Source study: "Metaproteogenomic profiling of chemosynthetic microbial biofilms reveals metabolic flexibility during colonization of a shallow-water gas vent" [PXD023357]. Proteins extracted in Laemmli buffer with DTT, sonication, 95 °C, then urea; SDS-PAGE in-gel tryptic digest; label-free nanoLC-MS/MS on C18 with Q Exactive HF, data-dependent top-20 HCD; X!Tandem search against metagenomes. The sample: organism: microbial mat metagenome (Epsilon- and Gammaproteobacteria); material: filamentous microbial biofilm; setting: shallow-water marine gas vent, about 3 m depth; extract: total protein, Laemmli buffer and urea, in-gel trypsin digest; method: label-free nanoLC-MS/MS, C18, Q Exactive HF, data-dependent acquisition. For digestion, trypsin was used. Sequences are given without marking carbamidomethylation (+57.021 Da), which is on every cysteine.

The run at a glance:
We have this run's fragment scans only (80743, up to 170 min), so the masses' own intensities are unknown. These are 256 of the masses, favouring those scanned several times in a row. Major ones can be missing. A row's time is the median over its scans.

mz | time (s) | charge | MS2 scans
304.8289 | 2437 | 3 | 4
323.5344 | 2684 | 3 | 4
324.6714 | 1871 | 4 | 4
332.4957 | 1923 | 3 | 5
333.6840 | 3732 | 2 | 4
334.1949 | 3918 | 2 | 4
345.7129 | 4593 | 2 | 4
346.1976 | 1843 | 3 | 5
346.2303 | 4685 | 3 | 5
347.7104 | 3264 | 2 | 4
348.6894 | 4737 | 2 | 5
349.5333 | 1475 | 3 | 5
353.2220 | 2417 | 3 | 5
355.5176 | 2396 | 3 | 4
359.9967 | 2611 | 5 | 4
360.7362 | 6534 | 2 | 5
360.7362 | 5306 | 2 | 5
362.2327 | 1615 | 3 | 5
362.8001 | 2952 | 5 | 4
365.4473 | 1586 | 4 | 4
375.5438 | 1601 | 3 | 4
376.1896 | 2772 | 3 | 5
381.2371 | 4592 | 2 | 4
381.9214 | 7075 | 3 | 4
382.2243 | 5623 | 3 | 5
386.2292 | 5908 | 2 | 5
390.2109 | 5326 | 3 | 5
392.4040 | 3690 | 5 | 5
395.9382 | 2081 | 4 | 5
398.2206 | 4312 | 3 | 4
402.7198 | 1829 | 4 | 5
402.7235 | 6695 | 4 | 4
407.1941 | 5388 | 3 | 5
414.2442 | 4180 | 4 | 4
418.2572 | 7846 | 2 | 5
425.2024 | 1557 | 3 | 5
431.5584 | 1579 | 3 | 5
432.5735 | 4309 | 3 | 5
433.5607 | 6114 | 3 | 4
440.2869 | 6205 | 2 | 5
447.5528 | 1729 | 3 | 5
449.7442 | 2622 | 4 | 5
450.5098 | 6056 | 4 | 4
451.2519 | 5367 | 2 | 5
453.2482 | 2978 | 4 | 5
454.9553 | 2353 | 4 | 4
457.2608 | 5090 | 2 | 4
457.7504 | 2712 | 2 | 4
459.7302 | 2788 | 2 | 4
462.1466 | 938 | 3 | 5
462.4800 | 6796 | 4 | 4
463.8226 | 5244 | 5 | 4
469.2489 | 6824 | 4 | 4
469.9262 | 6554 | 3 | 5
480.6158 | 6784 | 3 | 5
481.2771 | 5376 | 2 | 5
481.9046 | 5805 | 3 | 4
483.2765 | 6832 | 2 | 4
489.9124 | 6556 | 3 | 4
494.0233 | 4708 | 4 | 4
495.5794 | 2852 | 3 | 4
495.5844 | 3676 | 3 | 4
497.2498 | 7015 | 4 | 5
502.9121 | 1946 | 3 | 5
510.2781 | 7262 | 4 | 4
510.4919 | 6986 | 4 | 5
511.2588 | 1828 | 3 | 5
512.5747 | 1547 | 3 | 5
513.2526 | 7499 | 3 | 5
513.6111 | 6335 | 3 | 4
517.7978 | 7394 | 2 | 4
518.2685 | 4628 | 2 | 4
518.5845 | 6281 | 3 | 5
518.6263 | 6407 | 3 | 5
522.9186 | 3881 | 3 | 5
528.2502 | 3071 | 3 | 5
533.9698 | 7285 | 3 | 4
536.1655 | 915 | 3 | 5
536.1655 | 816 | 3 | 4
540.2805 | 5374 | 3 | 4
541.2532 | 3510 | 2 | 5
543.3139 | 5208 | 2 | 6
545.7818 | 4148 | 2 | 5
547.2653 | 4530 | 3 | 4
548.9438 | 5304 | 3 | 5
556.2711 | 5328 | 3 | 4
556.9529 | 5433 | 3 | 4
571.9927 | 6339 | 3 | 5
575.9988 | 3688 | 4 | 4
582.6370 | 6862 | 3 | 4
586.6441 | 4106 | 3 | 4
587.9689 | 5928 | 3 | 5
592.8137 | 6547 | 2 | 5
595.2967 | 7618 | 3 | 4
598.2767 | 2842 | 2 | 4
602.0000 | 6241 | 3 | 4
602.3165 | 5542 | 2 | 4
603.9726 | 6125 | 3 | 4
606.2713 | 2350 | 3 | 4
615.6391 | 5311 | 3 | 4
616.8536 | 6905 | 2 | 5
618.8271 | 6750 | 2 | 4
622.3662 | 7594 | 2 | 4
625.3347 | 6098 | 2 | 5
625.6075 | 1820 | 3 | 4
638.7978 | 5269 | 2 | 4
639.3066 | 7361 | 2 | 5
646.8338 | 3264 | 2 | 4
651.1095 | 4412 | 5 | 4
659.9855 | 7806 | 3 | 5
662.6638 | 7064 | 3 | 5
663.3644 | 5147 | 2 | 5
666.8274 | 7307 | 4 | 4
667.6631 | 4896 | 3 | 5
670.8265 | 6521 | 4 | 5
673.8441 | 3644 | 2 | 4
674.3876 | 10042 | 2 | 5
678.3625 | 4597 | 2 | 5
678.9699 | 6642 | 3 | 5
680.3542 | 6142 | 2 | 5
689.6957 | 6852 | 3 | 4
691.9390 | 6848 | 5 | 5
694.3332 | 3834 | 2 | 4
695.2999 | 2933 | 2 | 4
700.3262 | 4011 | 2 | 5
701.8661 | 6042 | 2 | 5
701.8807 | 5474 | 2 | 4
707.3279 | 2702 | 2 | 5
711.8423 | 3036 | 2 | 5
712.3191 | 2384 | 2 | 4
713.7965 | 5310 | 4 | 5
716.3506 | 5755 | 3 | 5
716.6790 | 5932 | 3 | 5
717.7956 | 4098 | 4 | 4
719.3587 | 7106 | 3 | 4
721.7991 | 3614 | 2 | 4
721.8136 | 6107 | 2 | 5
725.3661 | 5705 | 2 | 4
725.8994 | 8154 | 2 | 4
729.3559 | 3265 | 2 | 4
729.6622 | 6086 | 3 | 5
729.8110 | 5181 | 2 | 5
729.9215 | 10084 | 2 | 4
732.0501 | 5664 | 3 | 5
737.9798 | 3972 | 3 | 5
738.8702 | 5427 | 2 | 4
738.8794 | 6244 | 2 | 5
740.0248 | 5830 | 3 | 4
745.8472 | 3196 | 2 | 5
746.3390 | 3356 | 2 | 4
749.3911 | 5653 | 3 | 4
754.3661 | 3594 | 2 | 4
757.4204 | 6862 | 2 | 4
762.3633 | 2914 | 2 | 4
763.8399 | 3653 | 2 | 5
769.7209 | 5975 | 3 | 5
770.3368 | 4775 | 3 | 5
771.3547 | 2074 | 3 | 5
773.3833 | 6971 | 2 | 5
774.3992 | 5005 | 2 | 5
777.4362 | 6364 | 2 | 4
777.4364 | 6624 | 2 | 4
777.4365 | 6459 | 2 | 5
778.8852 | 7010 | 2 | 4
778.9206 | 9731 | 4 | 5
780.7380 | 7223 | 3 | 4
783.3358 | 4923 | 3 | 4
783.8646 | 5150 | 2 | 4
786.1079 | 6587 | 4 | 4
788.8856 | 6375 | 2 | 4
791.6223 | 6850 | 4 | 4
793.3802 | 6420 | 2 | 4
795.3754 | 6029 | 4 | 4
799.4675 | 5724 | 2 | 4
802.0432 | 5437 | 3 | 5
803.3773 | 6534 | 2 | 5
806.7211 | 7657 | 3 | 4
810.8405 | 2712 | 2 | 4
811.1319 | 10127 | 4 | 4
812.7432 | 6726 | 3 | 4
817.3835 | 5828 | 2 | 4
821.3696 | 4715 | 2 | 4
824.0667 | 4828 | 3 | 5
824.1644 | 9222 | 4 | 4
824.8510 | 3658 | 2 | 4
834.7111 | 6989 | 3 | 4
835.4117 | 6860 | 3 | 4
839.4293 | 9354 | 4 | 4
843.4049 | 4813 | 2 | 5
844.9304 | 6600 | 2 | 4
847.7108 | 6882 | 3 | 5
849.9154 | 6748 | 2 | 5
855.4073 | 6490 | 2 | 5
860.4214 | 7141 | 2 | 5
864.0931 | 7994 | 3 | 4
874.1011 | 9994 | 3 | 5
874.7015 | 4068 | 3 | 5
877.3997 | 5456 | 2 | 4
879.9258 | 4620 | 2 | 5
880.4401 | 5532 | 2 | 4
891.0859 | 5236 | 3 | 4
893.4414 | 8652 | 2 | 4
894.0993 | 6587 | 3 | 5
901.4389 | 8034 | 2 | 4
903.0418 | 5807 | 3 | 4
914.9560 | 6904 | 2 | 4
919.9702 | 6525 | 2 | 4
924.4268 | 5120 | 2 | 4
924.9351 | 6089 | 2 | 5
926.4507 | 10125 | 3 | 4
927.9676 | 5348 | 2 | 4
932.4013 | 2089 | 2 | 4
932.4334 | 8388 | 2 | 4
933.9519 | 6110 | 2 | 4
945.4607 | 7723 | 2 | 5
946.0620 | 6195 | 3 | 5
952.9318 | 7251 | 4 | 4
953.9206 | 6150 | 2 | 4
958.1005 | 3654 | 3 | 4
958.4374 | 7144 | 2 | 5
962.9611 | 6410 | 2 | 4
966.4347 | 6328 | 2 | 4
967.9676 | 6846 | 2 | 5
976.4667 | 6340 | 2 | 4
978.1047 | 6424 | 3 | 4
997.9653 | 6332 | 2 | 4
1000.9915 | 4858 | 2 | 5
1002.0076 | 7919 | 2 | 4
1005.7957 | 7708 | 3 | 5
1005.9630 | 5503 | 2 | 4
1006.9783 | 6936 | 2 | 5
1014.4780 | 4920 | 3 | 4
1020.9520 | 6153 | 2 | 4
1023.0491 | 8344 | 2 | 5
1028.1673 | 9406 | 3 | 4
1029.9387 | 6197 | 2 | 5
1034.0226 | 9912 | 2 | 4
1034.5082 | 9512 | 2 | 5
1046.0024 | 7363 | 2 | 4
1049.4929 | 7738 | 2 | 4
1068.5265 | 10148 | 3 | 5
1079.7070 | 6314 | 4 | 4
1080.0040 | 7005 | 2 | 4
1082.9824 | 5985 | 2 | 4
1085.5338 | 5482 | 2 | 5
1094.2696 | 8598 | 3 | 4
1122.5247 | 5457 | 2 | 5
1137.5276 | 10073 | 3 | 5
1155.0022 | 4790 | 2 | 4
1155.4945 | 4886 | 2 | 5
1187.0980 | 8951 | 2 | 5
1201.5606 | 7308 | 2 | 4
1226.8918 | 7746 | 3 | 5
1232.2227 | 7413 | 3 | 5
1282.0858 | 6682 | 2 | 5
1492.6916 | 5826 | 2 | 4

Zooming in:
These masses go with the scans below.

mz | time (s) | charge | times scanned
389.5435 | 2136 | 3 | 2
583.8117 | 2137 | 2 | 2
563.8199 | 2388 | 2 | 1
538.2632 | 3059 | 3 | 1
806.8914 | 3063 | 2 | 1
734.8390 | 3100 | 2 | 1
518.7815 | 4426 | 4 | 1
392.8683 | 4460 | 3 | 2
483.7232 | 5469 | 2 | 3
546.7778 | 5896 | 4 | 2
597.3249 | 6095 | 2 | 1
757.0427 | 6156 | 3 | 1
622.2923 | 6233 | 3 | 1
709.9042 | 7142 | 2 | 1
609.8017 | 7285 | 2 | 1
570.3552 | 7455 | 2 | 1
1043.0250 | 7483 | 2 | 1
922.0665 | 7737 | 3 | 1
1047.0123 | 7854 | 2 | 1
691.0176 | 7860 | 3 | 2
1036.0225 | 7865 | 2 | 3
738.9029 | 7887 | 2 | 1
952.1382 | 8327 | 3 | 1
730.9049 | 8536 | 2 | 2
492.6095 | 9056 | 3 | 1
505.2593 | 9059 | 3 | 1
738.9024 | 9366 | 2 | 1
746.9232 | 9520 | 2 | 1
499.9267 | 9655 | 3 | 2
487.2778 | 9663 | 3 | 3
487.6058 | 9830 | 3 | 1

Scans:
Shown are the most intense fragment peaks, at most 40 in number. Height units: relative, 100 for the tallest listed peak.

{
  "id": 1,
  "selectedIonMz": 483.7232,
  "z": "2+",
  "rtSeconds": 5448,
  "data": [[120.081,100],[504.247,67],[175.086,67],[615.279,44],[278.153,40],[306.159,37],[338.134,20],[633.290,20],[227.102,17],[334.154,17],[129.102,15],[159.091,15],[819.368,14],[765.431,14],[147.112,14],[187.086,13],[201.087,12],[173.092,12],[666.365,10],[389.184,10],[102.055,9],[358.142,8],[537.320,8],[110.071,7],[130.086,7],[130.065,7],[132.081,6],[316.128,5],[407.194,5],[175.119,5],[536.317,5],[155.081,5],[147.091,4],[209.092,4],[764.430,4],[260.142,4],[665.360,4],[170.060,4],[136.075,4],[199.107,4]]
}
Assigned peaks: immonium E = 102.055; immonium F = 120.081; y1-18 = 129.102; y1-17 = 130.086; y1 = 147.112; immonium W = 159.091; EP-28 internal = 199.107; EP-18 internal = 209.092; EP internal = 227.102; y2-18 = 260.142; y2 = 278.153; a2 = 306.159; WE internal = 316.128; b2 = 334.154; PEM internal = 358.142; y3-18 = 389.184; y3 = 407.194; y4 = 504.247; y5-18 = 615.279; y5 = 633.290; y6 = 819.368
Sequence: FWEPEMK
ID confidence: high

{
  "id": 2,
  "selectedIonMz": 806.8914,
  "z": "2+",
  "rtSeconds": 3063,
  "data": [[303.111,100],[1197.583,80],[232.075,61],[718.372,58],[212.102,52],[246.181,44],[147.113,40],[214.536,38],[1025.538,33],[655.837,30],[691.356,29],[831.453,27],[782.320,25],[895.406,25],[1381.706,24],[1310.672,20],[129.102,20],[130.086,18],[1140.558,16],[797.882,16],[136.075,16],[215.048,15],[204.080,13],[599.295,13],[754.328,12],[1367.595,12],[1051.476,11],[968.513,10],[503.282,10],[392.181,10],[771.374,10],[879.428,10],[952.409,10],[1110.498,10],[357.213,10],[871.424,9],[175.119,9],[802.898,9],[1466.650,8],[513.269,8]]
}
Assigned peaks: y1-18 = 129.102; y1-17 = 130.086; y1 = 147.113; a2 = 204.080; b2 = 232.075; y2 = 246.181; b3 = 303.111; y3-18 = 357.213; y4 = 503.282; y9(2+) = 513.269; y11(2+) = 599.295; y12(2+) = 655.837; y13(2+) = 691.356; y6 = 718.372; a8 = 754.328; y14(2+) = 771.374; b8 = 782.320; prec-18(2+) = 797.882; y7 = 831.453; b9 = 895.406; y8 = 968.513; y9 = 1025.538; b11 = 1110.498; y10 = 1140.558; y11 = 1197.583; y12 = 1310.672; b13 = 1367.595; y13 = 1381.706
Sequence: ACALGDGHISQQEVK
ID confidence: very high

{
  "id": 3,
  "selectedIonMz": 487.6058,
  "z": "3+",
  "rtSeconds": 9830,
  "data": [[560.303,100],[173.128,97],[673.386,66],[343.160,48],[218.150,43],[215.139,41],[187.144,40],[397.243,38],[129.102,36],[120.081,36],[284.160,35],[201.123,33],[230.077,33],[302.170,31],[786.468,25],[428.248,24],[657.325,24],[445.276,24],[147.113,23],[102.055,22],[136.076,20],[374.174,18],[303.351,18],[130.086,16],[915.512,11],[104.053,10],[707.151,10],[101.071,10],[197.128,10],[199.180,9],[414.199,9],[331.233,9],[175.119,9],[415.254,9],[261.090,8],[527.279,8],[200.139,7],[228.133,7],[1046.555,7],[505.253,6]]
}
Assigned peaks: immonium E = 102.055; immonium M = 104.053; y1-18 = 129.102; y1-17 = 130.086; y1 = 147.113; a2 = 173.128; TL-28 internal = 187.144; TL-18 internal = 197.128; y2-18 = 200.139; b2 = 201.123; TL internal = 215.139; y2 = 218.150; NI internal = 228.133; N[+0.9840]N internal = 230.077; ME internal = 261.090; b3-18 = 284.160; b3 = 302.170; y3 = 331.233; IN[+0.9840]N internal = 343.160; LME internal = 374.174; b4-18 = 397.243; N[+0.9840]NIA internal = 414.199; b4 = 415.254; y4-17 = 428.248; y4 = 445.276; y5 = 560.303; b6-18 = 657.325; y6 = 673.386; y7 = 786.468; y8 = 915.512; y9 = 1046.555
Sequence: TVTLMELIN[+0.9840]NIAK
ID confidence: very high

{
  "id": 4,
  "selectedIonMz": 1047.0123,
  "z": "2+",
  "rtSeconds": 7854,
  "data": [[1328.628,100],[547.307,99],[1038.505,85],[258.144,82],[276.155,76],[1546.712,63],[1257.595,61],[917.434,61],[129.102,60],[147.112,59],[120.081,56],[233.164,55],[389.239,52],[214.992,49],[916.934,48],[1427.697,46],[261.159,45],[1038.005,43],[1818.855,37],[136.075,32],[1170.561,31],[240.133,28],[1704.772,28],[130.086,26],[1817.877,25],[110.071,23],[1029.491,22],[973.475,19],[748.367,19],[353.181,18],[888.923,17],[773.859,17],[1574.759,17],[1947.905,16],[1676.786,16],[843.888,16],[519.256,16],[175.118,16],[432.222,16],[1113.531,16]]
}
Assigned peaks: immonium F = 120.081; y1-18 = 129.102; y1-17 = 130.086; y1 = 147.112; a2 = 233.164; y2-18 = 258.144; b2 = 261.159; y2 = 276.155; y3 = 389.239; b4 = 432.222; b5 = 519.256; y5 = 547.307; b7-17 = 748.367; y19(2+) = 916.934; y19(2+) iso1 = 917.434; y20(2+) = 973.475; prec-18(2+) = 1038.005; prec-17(2+) = 1038.505; y11 = 1113.531; y12 = 1170.561; y13 = 1257.595; y14 = 1328.628; y15 = 1427.697; b16 = 1546.712; y16 = 1574.759; a18 = 1676.786; b18 = 1704.772; b19 = 1817.877
Sequence: FLGNSFVASGGTASLDSAIEK plus a sodium ion in place of a proton (+21.982 Da), site not determined
ID confidence: high

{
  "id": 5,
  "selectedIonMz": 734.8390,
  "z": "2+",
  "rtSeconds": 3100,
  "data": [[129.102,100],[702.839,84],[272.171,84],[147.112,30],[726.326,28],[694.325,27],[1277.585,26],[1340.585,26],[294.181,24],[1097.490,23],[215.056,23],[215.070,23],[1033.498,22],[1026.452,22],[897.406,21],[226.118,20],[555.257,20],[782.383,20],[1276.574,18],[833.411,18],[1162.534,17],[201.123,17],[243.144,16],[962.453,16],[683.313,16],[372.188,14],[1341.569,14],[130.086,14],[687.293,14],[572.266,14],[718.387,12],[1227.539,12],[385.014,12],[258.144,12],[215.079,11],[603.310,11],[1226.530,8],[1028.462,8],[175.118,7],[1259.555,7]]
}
Assigned peaks: y1-18 = 129.102; y1-17 = 130.086; y1 = 147.112; b2-17 = 226.118; b2 = 243.144; y2 = 294.181; b3 = 372.188; y4 = 555.257; b5 = 572.266; y5 = 683.313; b6 = 687.293; prec-64(2+) = 702.839; y6-64 = 718.387; prec-17(2+) = 726.326; y6 = 782.383; y7-64 = 833.411; y7 = 897.406; y8-64 = 962.453; y8 = 1026.452; b9 = 1028.462; y9-64 = 1033.498; y9 = 1097.490; y10-64 = 1162.534; y10 = 1226.530; y11-64 = 1276.574; y11-64 iso1 = 1277.585; y11 = 1340.585
Sequence: KNEAEDVQNM[+15.9949]FK
ID confidence: very high

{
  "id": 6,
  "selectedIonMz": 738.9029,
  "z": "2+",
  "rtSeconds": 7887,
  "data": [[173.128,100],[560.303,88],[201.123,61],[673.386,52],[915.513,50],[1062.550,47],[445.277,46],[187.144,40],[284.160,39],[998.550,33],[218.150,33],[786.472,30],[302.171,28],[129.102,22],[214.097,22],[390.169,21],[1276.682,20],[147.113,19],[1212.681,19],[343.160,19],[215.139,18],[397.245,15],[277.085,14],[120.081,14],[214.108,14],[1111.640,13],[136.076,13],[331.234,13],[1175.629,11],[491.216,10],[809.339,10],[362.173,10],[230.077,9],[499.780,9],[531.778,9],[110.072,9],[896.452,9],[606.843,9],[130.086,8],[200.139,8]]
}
Compared with scan 3, this peptide measures about 16.00 Da heavier. Shared peaks include scan 3's y1, y2, y3, y4, y5, y6, y7 and y8. Moved by the same mass: scan 3's y9 to 1062.550.
Assigned peaks: y1-18 = 129.102; y1-17 = 130.086; y1 = 147.113; a2 = 173.128; TL-28 internal = 187.144; y2-18 = 200.139; b2 = 201.123; TL internal = 215.139; y2 = 218.150; N[+0.9840]N internal = 230.077; M[+15.9949]E internal = 277.085; b3-18 = 284.160; b3 = 302.171; y3 = 331.234; IN[+0.9840]N internal = 343.160; TLM[+15.9949] internal = 362.173; LM[+15.9949]E internal = 390.169; b4-18 = 397.245; y4 = 445.277; TLM[+15.9949]E internal = 491.216; y9-64(2+) = 499.780; y9(2+) = 531.778; y5 = 560.303; y6 = 673.386; y7 = 786.472; y8 = 915.513; y9-64 = 998.550; y9 = 1062.550; y10-64 = 1111.640; y10 = 1175.629; y11-64 = 1212.681; y11 = 1276.682
Sequence: TVTLM[+15.9949]ELIN[+0.9840]NIAK
ID confidence: high
Not ruled out: TVTLM[+15.9949]ELINN[+0.9840]IAK [very low]
These differ only in where the modification sits.

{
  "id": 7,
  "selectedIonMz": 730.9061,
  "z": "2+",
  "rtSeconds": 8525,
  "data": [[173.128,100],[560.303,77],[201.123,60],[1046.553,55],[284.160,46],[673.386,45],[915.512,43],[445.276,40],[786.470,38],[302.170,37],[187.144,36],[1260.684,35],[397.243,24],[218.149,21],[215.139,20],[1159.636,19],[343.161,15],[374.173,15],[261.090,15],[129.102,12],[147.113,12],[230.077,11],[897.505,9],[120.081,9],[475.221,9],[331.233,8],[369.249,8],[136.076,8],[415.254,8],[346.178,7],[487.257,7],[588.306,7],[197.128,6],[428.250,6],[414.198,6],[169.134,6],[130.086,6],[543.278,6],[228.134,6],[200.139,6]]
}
The same neutral mass as scan 3, in a different charge state, but 22 min earlier. The peaks in common include that scan's y2, y3, y4, y5, y6, y7, y8 and y9.
Assigned peaks: y1-18 = 129.102; y1-17 = 130.086; y1 = 147.113; a2 = 173.128; TL-28 internal = 187.144; TL-18 internal = 197.128; y2-18 = 200.139; b2 = 201.123; TL internal = 215.139; y2 = 218.149; NI internal = 228.134; N[+0.9840]N internal = 230.077; ME internal = 261.090; b3-18 = 284.160; b3 = 302.170; y3 = 331.233; IN[+0.9840]N internal = 343.161; TLM internal = 346.178; LME internal = 374.173; b4-18 = 397.243; N[+0.9840]NIA internal = 414.198; b4 = 415.254; y4-17 = 428.250; y4 = 445.276; TLME internal = 475.221; LMEL internal = 487.257; y5-17 = 543.278; y5 = 560.303; y6 = 673.386; y7 = 786.470; y8-18 = 897.505; y8 = 915.512; y9 = 1046.553; y10 = 1159.636; y11 = 1260.684
Sequence: TVTLMELIN[+0.9840]NIAK
ID confidence: very high

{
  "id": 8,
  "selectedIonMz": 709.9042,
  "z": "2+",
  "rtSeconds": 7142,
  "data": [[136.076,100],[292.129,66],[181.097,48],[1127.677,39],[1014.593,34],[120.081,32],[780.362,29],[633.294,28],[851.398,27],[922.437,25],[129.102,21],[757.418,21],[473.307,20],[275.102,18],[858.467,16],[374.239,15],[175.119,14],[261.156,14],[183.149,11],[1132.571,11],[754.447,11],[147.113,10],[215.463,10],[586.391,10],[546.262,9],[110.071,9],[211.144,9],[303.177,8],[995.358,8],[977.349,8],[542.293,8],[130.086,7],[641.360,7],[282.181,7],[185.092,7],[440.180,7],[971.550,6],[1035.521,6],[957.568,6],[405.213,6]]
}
Assigned peaks: y1-18 = 129.102; y1-17 = 130.086; immonium Y = 136.076; y1 = 147.113; y2 = 261.156; b2-17 = 275.102; b2 = 292.129; y3 = 374.239; b3 = 405.213; y4 = 473.307; y5 = 586.391; y9 = 957.568; y10 = 1014.593; y11 = 1127.677
Sequence: YQLGGSNILVLNK
ID confidence: very high

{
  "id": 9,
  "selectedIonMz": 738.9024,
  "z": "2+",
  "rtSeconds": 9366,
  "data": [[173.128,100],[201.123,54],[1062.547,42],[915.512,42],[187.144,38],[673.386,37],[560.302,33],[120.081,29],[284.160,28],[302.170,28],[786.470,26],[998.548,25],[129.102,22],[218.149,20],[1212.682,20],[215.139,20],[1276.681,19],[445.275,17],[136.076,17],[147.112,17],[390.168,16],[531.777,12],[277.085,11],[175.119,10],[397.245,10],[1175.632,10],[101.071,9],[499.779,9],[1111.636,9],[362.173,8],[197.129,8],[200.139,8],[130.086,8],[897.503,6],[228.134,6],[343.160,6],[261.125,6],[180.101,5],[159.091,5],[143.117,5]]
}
Same precursor as scan 6, but 25 min later. Shared peaks include that scan's y5, y6, y7, y8, y9, y9(2+), y10 and y11.
Assigned peaks: y1-18 = 129.102; y1-17 = 130.086; y1 = 147.112; a2 = 173.128; TL-28 internal = 187.144; TL-18 internal = 197.129; y2-18 = 200.139; b2 = 201.123; TL internal = 215.139; y2 = 218.149; NI internal = 228.134; LM[+15.9949] internal = 261.125; M[+15.9949]E internal = 277.085; b3-18 = 284.160; b3 = 302.170; IN[+0.9840]N internal = 343.160; TLM[+15.9949] internal = 362.173; LM[+15.9949]E internal = 390.168; b4-18 = 397.245; y4 = 445.275; y9-64(2+) = 499.779; y9(2+) = 531.777; y5 = 560.302; y6 = 673.386; y7 = 786.470; y8-18 = 897.503; y8 = 915.512; y9-64 = 998.548; y9 = 1062.547; y10-64 = 1111.636; y10 = 1175.632; y11-64 = 1212.682; y11 = 1276.681
Sequence: TVTLM[+15.9949]ELIN[+0.9840]NIAK
ID confidence: high

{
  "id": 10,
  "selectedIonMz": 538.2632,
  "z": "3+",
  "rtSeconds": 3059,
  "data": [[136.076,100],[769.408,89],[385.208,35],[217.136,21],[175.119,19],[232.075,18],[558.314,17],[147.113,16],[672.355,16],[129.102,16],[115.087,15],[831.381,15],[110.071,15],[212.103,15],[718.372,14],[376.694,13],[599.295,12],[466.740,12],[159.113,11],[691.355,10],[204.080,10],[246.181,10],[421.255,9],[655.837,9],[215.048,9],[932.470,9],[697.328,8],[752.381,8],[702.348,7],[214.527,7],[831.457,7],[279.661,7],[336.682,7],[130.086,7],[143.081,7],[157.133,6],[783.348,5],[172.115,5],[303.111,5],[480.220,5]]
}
The same neutral mass as scan 2, in a different charge state and at about the same time. The peaks in common include scan 2's b3, y1, y2, y6, y7, y11(2+), y12(2+) and y13(2+).
Assigned peaks: immonium H = 110.071; y1-18 = 129.102; y1-17 = 130.086; y1 = 147.113; a2 = 204.080; b2 = 232.075; y2 = 246.181; b3 = 303.111; y11(2+) = 599.295; y12(2+) = 655.837; y13(2+) = 691.355; y6 = 718.372; y7 = 831.457
Sequence: ACALGDGHISQQEVK
ID confidence: very high

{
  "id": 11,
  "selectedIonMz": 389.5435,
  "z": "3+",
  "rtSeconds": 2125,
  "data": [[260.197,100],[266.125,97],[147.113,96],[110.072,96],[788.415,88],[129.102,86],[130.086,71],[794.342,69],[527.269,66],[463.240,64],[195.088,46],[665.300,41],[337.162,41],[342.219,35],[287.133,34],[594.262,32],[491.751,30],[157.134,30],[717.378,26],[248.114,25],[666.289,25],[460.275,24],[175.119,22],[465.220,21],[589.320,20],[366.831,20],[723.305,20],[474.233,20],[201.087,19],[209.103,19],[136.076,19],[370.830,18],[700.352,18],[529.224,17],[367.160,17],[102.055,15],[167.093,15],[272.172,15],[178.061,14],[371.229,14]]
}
Assigned peaks: immonium E = 102.055; immonium H = 110.072; y1-18 = 129.102; y1-17 = 130.086; y1 = 147.113; a2 = 157.134; GH-28 internal = 167.093; GH internal = 195.088; EA internal = 201.087; HA internal = 209.103; y2 = 260.197; AGH internal = 266.125; HAQ internal = 337.162; y3-18 = 371.229; y4 = 460.275; y8(2+) = 463.240; y9(2+) = 491.751; y10(2+) = 527.269; y5 = 589.320; y6-17 = 700.352; y6 = 717.378; y7 = 788.415
Sequence: IAGHAQEAEIK
ID confidence: very high

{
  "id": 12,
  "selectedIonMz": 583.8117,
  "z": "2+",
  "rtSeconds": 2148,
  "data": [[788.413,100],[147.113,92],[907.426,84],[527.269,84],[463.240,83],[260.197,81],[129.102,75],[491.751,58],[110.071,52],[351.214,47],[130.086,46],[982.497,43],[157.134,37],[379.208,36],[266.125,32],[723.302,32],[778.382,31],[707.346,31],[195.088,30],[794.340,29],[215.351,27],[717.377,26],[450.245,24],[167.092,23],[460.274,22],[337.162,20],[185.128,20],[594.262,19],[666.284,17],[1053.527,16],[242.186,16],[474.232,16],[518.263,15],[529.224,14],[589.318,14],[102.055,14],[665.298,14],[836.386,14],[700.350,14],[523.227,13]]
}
Same neutral mass as scan 11, in a different charge state and at about the same time. Recurring here: that scan's y2, y4, y5, y6, y7, y8(2+), y9(2+) and y10(2+).
Assigned peaks: immonium E = 102.055; immonium H = 110.071; y1-18 = 129.102; y1-17 = 130.086; y1 = 147.113; a2 = 157.134; GH-28 internal = 167.092; b2 = 185.128; GH internal = 195.088; y2-18 = 242.186; y2 = 260.197; AGH internal = 266.125; HAQ internal = 337.162; a4 = 351.214; b4 = 379.208; b5 = 450.245; y4 = 460.274; y8(2+) = 463.240; y9(2+) = 491.751; y10-18(2+) = 518.263; y10(2+) = 527.269; y5 = 589.318; y6-17 = 700.350; b7 = 707.346; y6 = 717.377; b8 = 778.382; y7 = 788.413; b9 = 907.426; y9 = 982.497; y10 = 1053.527
Sequence: IAGHAQEAEIK
ID confidence: very high

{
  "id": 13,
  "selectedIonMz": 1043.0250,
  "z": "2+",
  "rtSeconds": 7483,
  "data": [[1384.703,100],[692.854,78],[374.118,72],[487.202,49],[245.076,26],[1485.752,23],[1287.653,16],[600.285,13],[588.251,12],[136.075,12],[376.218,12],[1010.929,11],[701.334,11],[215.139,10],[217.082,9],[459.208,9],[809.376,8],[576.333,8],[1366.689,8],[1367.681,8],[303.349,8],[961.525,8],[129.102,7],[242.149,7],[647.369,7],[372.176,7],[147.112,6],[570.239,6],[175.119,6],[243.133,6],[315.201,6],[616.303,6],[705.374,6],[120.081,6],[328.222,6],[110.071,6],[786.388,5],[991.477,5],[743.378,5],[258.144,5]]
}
Assigned peaks: y1-18 = 129.102; y1 = 147.112; IT internal = 215.139; a2 = 217.082; EI internal = 243.133; b2 = 245.076; y2-17 = 258.144; IIT internal = 328.222; EEI internal = 372.176; b3 = 374.118; y3 = 376.218; a4 = 459.208; b4 = 487.202; y5 = 576.333; b5 = 600.285; y6 = 647.369; y13(2+) = 692.854; b6 = 701.334; y14(2+) = 743.378; y9 = 961.525; b9-18 = 991.477; y12 = 1287.653; y13-18 = 1366.689; y13-17 = 1367.681; y13 = 1384.703; y14 = 1485.752
Sequence: DEEIITPPNDNSLASITQK
ID confidence: very high

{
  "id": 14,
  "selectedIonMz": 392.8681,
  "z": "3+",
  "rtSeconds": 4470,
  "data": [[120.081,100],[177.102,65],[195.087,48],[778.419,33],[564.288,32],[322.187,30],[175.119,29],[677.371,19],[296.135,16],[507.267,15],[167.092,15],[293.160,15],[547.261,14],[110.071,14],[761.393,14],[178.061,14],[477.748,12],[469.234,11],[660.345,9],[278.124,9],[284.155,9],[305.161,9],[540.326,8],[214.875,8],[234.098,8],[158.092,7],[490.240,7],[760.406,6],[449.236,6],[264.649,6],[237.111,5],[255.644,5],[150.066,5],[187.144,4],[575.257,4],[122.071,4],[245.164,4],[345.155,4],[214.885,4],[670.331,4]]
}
Assigned peaks: immonium H = 110.071; immonium F = 120.081; y1-17 = 158.092; GH-28 internal = 167.092; y1 = 175.119; a2 = 177.102; GH internal = 195.087; GHT-18 internal = 278.124; GHT internal = 296.135; y2-17 = 305.161; y2 = 322.187; y8-18(2+) = 449.236; y9-18(2+) = 477.748; y4-17 = 490.240; y4 = 507.267; y5-17 = 547.261; y5 = 564.288; y6-17 = 660.345; b7 = 670.331; y6 = 677.371; y7-18 = 760.406; y7-17 = 761.393; y7 = 778.419
Sequence: GFGHTLGNAFR
ID confidence: very high

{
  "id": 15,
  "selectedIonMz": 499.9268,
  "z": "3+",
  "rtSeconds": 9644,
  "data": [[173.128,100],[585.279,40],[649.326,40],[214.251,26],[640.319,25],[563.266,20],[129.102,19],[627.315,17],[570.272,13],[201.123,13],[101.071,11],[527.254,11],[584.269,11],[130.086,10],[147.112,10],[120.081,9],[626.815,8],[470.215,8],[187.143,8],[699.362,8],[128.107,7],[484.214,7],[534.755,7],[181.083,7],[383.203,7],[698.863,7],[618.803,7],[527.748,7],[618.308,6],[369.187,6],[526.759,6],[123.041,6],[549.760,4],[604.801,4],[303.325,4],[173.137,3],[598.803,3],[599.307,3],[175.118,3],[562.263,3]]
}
Assigned peaks: y1-18 = 129.102; y1-17 = 130.086; y1 = 147.112; a2 = 173.128; b2 = 201.123; y10(2+) = 598.803; y10(2+) iso1 = 599.307; y11-18(2+) = 640.319; y11(2+) = 649.326; y12(2+) = 698.863; y12(2+) iso1 = 699.362
Sequence: TVTLMELINNIAK + a calcium ion in place of two protons (+37.947 Da) (site open)
ID confidence: very low

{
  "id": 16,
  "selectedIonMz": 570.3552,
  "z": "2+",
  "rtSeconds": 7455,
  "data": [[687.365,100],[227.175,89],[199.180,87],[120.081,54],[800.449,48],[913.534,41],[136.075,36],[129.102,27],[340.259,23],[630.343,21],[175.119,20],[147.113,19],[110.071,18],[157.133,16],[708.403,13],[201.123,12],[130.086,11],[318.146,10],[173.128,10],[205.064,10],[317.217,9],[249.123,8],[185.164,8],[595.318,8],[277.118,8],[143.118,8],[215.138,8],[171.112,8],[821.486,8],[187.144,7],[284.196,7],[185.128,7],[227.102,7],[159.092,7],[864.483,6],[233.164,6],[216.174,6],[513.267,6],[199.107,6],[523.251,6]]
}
Assigned peaks: y1-18 = 129.102; y1-17 = 130.086; IG-28 internal = 143.118; y1 = 147.113; IG internal = 171.112; a2 = 199.180; b2 = 227.175; LIG internal = 284.196; y3 = 317.217; b3 = 340.259; y6 = 630.343; y7 = 687.365; y8 = 800.449; y9 = 913.534
Sequence: LLLIGPSEGIK
ID confidence: very high

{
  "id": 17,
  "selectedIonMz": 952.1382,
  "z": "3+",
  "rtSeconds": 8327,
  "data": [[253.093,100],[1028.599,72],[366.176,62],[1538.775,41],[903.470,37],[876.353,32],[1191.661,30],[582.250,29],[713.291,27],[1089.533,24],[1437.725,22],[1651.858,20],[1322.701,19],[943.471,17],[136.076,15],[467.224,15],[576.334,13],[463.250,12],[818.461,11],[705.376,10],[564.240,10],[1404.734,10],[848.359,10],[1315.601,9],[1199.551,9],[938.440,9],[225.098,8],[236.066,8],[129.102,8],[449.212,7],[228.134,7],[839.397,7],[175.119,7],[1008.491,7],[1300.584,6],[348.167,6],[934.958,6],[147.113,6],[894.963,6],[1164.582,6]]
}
Assigned peaks: y1 = 175.119; y8 = 903.470; b10 = 1008.491; y10 = 1089.533; b12 = 1164.582
Sequence: GHMVNLGEAVGVMAAQSIGEPGTQLTMR
ID confidence: low

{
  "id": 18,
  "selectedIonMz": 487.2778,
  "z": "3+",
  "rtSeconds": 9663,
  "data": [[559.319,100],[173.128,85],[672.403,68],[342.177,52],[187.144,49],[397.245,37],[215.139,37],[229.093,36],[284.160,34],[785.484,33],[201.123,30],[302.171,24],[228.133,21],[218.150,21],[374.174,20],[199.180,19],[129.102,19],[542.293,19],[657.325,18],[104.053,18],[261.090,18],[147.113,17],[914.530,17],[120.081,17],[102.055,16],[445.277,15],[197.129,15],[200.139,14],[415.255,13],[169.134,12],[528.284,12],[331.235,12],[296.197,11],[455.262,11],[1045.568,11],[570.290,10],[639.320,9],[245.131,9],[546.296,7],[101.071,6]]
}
Relative to scan 3, the neutral mass is about 0.98 Da lighter. Recurring here: scan 3's b2, b3, b4, y1, y2, y3 and y4. Shifted by that mass: that scan's y5 to 559.319, y6 to 672.403, y7 to 785.484, y8 to 914.530, y9 to 1045.568.
Assigned peaks: immonium E = 102.055; immonium M = 104.053; y1-18 = 129.102; y1 = 147.113; a2 = 173.128; TL-28 internal = 187.144; TL-18 internal = 197.129; y2-18 = 200.139; b2 = 201.123; TL internal = 215.139; y2 = 218.150; IN internal = 228.133; NN internal = 229.093; LM internal = 245.131; ME internal = 261.090; b3-18 = 284.160; b3 = 302.171; y3 = 331.235; INN internal = 342.177; LME internal = 374.174; b4-18 = 397.245; b4 = 415.255; y4 = 445.277; LINN internal = 455.262; b5-18 = 528.284; y5-17 = 542.293; b5 = 546.296; y5 = 559.319; b6-18 = 657.325; y6 = 672.403; y7 = 785.484; y8 = 914.530; y9 = 1045.568
Sequence: TVTLMELINNIAK
ID confidence: very high

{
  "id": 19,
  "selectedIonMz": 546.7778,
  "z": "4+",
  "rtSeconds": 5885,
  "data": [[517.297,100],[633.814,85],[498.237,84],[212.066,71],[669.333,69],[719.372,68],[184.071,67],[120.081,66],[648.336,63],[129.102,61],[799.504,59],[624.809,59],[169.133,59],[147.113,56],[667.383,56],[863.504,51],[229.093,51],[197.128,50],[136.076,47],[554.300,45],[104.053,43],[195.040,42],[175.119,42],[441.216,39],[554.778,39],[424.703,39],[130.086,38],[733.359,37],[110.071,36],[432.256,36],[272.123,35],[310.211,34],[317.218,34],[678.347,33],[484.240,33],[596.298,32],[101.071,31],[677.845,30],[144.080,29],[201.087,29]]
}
Assigned peaks: immonium Q = 101.071; immonium M = 104.053; immonium H = 110.071; immonium F = 120.081; y1-18 = 129.102; y1-17 = 130.086; y1 = 147.113; b2 = 201.087; AEA internal = 272.123; y3 = 317.218; b7(2+) = 424.703; b8(2+) = 498.237; y5 = 517.297; b9(2+) = 554.778; b10-18(2+) = 596.298; b11-18(2+) = 624.809; b11(2+) = 633.814; y6 = 648.336; b12(2+) = 669.333; y7 = 719.372; b13(2+) = 733.359
Sequence: EAPREQHFITGAQAMAEAVK
ID confidence: very high

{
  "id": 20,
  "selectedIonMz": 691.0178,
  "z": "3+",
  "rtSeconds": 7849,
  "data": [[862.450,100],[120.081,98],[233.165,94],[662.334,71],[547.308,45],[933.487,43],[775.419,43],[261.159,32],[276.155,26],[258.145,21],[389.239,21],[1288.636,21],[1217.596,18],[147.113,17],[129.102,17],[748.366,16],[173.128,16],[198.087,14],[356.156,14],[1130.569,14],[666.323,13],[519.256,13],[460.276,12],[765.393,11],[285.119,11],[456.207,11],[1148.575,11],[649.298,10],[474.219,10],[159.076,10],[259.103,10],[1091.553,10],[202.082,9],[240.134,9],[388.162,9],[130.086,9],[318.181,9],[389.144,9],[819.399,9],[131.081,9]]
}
Compared with scan 4, the neutral mass is about 21.98 Da lighter. The peaks in common include scan 4's b2, b5, y1, y2, y3 and y5. Moved by the same mass: scan 4's y11 to 1091.553, y12 to 1148.575.
Assigned peaks: immonium F = 120.081; y1-18 = 129.102; y1-17 = 130.086; AS-28 internal = 131.081; y1 = 147.113; AS internal = 159.076; NS internal = 202.082; a2 = 233.165; y2-18 = 258.145; GNS internal = 259.103; b2 = 261.159; y2 = 276.155; b3 = 318.181; y3 = 389.239; y4 = 460.276; b5 = 519.256; y5 = 547.308; b6-17 = 649.298; y6 = 662.334; b6 = 666.323; b7-17 = 748.366; b7 = 765.393; y7 = 775.419; b8-17 = 819.399; y8 = 862.450; y9 = 933.487; y11 = 1091.553; y12-18 = 1130.569; y12 = 1148.575; y13-18 = 1217.596; y14-18 = 1288.636
Sequence: FLGNSFVASGGTASLDSAIEK
ID confidence: very high

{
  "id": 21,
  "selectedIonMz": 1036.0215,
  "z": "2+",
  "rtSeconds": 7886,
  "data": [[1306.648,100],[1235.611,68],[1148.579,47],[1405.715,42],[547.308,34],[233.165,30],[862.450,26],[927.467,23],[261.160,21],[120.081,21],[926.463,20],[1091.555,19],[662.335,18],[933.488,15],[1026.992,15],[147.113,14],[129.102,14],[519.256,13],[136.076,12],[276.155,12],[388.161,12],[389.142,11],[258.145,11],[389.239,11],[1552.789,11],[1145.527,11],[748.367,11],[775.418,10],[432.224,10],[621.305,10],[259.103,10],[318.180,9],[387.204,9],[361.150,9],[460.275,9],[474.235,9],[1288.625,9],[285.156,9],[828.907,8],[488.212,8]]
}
The same neutral mass as scan 20, at another charge. The peaks in common include scan 20's y4, y5, y6, y7, y8, y9, y11 and y12.
Assigned peaks: immonium F = 120.081; y1-18 = 129.102; y1 = 147.113; a2 = 233.165; y2-18 = 258.145; GNS internal = 259.103; b2 = 261.160; y2 = 276.155; LGN internal = 285.156; b3 = 318.180; y3 = 389.239; b4 = 432.224; y4 = 460.275; b5 = 519.256; y5 = 547.308; y6 = 662.335; b7-17 = 748.367; y7 = 775.418; y8 = 862.450; y9 = 933.488; y11 = 1091.555; y12 = 1148.579; y13 = 1235.611; y14 = 1306.648; y15 = 1405.715; y16 = 1552.789
Sequence: FLGNSFVASGGTASLDSAIEK
ID confidence: very high

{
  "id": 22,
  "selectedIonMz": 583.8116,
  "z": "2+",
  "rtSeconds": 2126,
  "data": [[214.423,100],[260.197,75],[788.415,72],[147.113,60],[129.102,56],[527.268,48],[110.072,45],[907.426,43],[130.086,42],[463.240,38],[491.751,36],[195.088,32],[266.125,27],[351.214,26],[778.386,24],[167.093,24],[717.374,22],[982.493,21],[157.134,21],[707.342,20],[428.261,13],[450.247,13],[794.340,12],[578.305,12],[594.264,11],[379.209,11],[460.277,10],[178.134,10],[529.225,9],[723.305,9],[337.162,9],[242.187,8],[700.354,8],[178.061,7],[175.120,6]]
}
Same neutral mass as scan 11, at another charge and at about the same time. Recurring here: scan 11's y1, y2, y4, y6, y7, y8(2+), y9(2+) and y10(2+).
Assigned peaks: immonium H = 110.072; y1-18 = 129.102; y1-17 = 130.086; y1 = 147.113; a2 = 157.134; GH-28 internal = 167.093; GH internal = 195.088; y2-18 = 242.187; y2 = 260.197; AGH internal = 266.125; HAQ internal = 337.162; a4 = 351.214; b4 = 379.209; b5 = 450.247; y4 = 460.277; y8(2+) = 463.240; y9(2+) = 491.751; y10(2+) = 527.268; b6 = 578.305; y6-17 = 700.354; b7 = 707.342; y6 = 717.374; b8 = 778.386; y7 = 788.415; b9 = 907.426; y9 = 982.493
Sequence: IAGHAQEAEIK
ID confidence: very high

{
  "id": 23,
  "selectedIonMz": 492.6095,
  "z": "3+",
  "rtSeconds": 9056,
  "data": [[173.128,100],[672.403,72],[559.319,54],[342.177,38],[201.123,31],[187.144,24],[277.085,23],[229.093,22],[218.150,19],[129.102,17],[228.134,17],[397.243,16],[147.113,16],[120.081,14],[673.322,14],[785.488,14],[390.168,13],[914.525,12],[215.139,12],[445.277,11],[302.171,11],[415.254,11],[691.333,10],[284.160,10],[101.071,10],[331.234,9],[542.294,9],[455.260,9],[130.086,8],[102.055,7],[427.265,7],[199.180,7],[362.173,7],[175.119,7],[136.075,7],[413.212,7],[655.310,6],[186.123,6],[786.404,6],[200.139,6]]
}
Relative to scan 9, this peptide measures about 0.98 Da lighter. Recurring here: that scan's b2, b3, y1, y2 and y4. Shifted by that mass: that scan's y5 to 559.319, y6 to 672.403, y7 to 785.488, y8 to 914.525.
Assigned peaks: immonium E = 102.055; y1-18 = 129.102; y1-17 = 130.086; y1 = 147.113; a2 = 173.128; TL-28 internal = 187.144; y2-18 = 200.139; b2 = 201.123; TL internal = 215.139; y2 = 218.150; IN internal = 228.134; NN internal = 229.093; M[+15.9949]E internal = 277.085; b3-18 = 284.160; b3 = 302.171; y3 = 331.234; INN internal = 342.177; TLM[+15.9949] internal = 362.173; LM[+15.9949]E internal = 390.168; b4-18 = 397.243; NNIA internal = 413.212; b4 = 415.254; y4-18 = 427.265; y4 = 445.277; LINN internal = 455.260; y5-17 = 542.294; y5 = 559.319; y6 = 672.403; b6-18 = 673.322; b6 = 691.333; y7 = 785.488; b7-18 = 786.404; y8 = 914.525
Sequence: TVTLM[+15.9949]ELINNIAK
ID confidence: very high

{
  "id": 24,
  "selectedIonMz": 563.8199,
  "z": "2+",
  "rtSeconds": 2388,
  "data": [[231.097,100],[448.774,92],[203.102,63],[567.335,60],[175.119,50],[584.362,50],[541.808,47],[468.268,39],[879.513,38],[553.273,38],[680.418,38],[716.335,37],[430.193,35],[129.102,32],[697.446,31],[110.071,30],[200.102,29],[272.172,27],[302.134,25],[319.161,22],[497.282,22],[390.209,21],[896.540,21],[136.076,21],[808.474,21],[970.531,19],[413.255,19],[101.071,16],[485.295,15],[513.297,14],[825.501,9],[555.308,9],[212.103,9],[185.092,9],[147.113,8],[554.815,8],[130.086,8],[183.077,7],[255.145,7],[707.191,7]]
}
Assigned peaks: immonium Q = 101.071; y1 = 175.119; AQ internal = 200.102; a2 = 203.102; b2 = 231.097; y2-17 = 255.145; y2 = 272.172; b3 = 302.134; y7(2+) = 413.255; b4 = 430.193; y8(2+) = 448.774; y4-17 = 468.268; y4 = 485.295; prec-18(2+) = 554.815; prec-17(2+) = 555.308; y5-17 = 567.335; y5 = 584.362; y6-17 = 680.418; y6 = 697.446; y7-17 = 808.474; y7 = 825.501; y8-17 = 879.513; y8 = 896.540
Sequence: SE[+14.0157]AQIVGRPR
ID confidence: moderate

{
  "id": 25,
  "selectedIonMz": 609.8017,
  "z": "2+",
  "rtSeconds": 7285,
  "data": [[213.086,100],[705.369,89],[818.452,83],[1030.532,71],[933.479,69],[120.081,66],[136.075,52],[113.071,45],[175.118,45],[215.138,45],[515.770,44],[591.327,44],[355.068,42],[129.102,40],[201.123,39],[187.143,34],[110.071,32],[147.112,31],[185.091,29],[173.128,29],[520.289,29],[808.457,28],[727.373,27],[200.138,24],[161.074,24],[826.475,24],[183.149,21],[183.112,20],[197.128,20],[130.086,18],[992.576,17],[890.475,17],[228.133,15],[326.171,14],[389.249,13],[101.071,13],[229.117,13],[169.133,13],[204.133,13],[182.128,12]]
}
Assigned peaks: nothing assigned
Sequence: unidentified

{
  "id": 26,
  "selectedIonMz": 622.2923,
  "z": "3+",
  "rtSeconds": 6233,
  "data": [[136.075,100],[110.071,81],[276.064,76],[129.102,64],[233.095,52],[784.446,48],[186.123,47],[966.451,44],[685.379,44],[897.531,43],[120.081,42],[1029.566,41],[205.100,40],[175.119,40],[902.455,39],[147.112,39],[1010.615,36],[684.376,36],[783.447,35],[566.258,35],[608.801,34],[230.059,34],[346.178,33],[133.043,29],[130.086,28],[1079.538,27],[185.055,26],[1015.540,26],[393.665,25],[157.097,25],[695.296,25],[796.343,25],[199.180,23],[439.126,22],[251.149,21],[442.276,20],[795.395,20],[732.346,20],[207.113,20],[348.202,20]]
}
Assigned peaks: immonium H = 110.071; y1-18 = 129.102; y1-17 = 130.086; a1 = 133.043; immonium Y = 136.075; y1 = 147.112; LH internal = 251.149; b2 = 276.064; PLH internal = 348.202; b6(2+) = 393.665; b3 = 439.126; y6 = 566.258; y12(2+) = 608.801; y7 = 695.296; y8-64 = 732.346; y15(2+) = 795.395; y8 = 796.343; y10-64 = 902.455; y10 = 966.451; y11-64 = 1015.540; y11 = 1079.538
Sequence: CDYPLHLGLTEAGM[+15.9949]GSK
ID confidence: very high

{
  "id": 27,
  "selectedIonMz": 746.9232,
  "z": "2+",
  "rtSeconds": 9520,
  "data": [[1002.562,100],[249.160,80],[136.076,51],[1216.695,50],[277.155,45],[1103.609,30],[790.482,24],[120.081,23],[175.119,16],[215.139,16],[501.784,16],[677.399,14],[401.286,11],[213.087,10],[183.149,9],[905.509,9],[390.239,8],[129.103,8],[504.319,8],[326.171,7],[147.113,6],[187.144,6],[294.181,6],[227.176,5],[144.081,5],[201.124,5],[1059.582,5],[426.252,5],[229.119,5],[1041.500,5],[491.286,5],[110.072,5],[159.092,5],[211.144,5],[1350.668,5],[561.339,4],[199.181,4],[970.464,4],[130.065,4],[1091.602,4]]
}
Assigned peaks: immonium F = 120.081; immonium Y = 136.076; y1 = 175.119; LT-28 internal = 187.144; IL-28 internal = 199.181; DI-28 internal = 201.124; PD internal = 213.087; LT internal = 215.139; IL internal = 227.176; DI internal = 229.119; a2 = 249.160; b2 = 277.155; PDI internal = 326.171; b3 = 390.239; y3 = 401.286; b4 = 491.286; y8(2+) = 501.784; y5 = 677.399; y6 = 790.482; y7 = 905.509; y8 = 1002.562; y9 = 1103.609; y10 = 1216.695
Sequence: YILTPDIFEILR
ID confidence: very high

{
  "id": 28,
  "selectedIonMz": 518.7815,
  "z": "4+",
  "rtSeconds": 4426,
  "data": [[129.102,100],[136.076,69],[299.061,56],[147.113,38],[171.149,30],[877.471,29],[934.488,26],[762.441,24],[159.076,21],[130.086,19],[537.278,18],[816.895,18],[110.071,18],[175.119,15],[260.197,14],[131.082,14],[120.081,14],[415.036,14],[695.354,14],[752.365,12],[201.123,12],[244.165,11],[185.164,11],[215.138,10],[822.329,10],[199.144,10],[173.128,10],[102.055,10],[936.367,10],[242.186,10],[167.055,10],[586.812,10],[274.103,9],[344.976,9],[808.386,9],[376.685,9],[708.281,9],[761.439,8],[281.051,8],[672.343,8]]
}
Assigned peaks: immonium E = 102.055; immonium H = 110.071; y1-18 = 129.102; y1-17 = 130.086; immonium Y = 136.076; y1 = 147.113; a2 = 171.149; b2 = 199.144; y14-17(2+) = 808.386; y14(2+) = 816.895
Sequence: VVLKYDEN[+0.9840]GHSVINEVKK
ID confidence: very low
Not ruled out: VVIKYDEN[+0.9840]GHSVINEVKK [very low]
These differ only by I and L, which have the same mass.

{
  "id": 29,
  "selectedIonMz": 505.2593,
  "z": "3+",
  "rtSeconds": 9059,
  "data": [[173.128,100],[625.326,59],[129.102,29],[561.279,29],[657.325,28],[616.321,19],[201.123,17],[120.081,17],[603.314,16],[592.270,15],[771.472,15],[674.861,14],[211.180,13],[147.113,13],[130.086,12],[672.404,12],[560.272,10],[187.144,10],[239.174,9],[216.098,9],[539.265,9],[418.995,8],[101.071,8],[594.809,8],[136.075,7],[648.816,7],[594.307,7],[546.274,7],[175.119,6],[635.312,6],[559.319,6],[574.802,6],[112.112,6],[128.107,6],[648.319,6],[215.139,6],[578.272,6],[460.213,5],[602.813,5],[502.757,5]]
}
Assigned peaks: y1-18 = 129.102; y1-17 = 130.086; y1 = 147.113; a2 = 173.128; b2 = 201.123; y5 = 559.319; y11-64(2+) = 625.326; y11-18(2+) = 648.319; y11-17(2+) = 648.816; y11(2+) = 657.325; y6 = 672.404
Sequence: TVTLM[+15.9949]ELINNIAK, carrying a calcium ion in place of two protons (+37.947 Da) at an undetermined site
ID confidence: low

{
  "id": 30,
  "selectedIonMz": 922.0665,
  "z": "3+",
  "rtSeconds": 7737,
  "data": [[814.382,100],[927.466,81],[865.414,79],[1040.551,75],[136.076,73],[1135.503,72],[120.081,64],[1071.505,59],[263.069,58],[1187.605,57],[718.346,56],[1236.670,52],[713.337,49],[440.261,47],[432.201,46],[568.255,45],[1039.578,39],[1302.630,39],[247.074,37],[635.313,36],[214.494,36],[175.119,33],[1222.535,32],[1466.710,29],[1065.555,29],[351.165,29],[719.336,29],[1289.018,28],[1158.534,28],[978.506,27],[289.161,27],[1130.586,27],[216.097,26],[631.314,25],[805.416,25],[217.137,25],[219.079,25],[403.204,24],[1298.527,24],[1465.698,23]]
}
Assigned peaks: immonium F = 120.081; immonium Y = 136.076; y1 = 175.119; b2 = 263.069; y5 = 713.337; y6 = 814.382; y7 = 927.466; y8 = 1040.551; y10 = 1236.670; y12 = 1466.710
Sequence: M[+15.9949]DTSTEGFM[+15.9949]HEDDPVLLTYNNFR
ID confidence: high

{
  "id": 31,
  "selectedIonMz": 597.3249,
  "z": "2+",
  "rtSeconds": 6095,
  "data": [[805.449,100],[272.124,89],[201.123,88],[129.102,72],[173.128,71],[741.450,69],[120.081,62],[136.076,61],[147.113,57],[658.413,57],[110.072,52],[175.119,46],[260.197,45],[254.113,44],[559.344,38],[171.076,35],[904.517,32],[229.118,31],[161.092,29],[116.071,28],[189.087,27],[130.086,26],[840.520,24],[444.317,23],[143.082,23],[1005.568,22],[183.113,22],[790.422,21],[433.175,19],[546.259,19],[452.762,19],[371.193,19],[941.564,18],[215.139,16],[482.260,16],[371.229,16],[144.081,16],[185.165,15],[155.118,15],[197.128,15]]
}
Assigned peaks: y1-18 = 129.102; y1-17 = 130.086; y1 = 147.113; a2 = 161.092; b2-18 = 171.076; TV-28 internal = 173.128; TV-18 internal = 183.113; b2 = 189.087; TV internal = 201.123; y2 = 260.197; b3-18 = 272.124; b4-18 = 371.193; M[+15.9949]VDA internal = 433.175; y4 = 444.317; y8(2+) = 452.762; y5 = 559.344; y6 = 658.413; y7-64 = 741.450; y7 = 805.449; y8-64 = 840.520; y8 = 904.517; y9-64 = 941.564; y9 = 1005.568
Sequence: STTVM[+15.9949]VDAILK
ID confidence: very high

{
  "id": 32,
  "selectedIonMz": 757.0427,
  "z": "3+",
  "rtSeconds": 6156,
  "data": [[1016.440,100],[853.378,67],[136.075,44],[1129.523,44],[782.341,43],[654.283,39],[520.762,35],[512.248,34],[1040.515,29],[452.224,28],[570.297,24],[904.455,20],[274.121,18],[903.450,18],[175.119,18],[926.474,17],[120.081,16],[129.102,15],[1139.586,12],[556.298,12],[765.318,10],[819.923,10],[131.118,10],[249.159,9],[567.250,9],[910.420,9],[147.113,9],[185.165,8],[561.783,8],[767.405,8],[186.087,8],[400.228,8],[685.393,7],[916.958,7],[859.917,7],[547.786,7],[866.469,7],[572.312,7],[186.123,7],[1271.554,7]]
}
Assigned peaks: immonium Y = 136.075; y1 = 175.119; AN internal = 186.087; b2 = 274.121; y3 = 452.224; b10-17(2+) = 512.248; b10(2+) = 520.762; b11-17(2+) = 561.783; y4 = 567.250; b11(2+) = 570.297; y5 = 654.283; y6-17 = 765.318; y6 = 782.341; y7 = 853.378; b9 = 926.474; y8 = 1016.440; b10 = 1040.515; y9 = 1129.523; b11 = 1139.586
Sequence: ICGDKPLAANVLYAQSDYNR via the M+1 peak
ID confidence: very high

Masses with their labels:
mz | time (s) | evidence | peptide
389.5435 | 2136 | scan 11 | IAGHAQEAEIK
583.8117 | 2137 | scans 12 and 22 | IAGHAQEAEIK
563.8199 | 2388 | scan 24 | SE[+14.0157]AQIVGRPR (uncertain)
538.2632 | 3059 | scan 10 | ACALGDGHISQQEVK
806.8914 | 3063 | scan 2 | ACALGDGHISQQEVK
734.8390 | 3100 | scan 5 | KNEAEDVQNM[+15.9949]FK
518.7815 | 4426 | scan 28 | VVLKYDEN[+0.9840]GHSVINEVKK (only a guess)
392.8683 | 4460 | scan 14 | GFGHTLGNAFR
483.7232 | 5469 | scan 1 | FWEPEMK
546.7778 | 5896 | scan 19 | EAPREQHFITGAQAMAEAVK
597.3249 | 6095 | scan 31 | STTVM[+15.9949]VDAILK
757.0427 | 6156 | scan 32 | ICGDKPLAANVLYAQSDYNR via the M+1 peak
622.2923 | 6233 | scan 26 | CDYPLHLGLTEAGM[+15.9949]GSK
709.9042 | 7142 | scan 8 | YQLGGSNILVLNK
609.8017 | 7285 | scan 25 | not assigned
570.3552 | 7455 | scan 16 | LLLIGPSEGIK
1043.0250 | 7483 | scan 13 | DEEIITPPNDNSLASITQK
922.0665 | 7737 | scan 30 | M[+15.9949]DTSTEGFM[+15.9949]HEDDPVLLTYNNFR
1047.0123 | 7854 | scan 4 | FLGNSFVASGGTASLDSAIEK plus a sodium ion in place of a proton (+21.982 Da), site not determined
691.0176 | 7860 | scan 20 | FLGNSFVASGGTASLDSAIEK
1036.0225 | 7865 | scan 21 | FLGNSFVASGGTASLDSAIEK
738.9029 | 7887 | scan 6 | TVTLM[+15.9949]ELIN[+0.9840]NIAK (site uncertain)
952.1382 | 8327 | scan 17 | GHMVNLGEAVGVMAAQSIGEPGTQLTMR (uncertain)
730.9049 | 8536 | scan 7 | TVTLMELIN[+0.9840]NIAK
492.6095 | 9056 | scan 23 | TVTLM[+15.9949]ELINNIAK
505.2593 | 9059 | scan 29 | TVTLM[+15.9949]ELINNIAK plus a calcium ion in place of two protons (+37.947 Da), site not determined (only a guess)
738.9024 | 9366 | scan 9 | TVTLM[+15.9949]ELIN[+0.9840]NIAK
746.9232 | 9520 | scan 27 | YILTPDIFEILR
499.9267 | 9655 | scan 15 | TVTLMELINNIAK plus a calcium ion in place of two protons (+37.947 Da), site not determined (only a guess)
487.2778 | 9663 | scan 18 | TVTLMELINNIAK
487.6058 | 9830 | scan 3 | TVTLMELIN[+0.9840]NIAK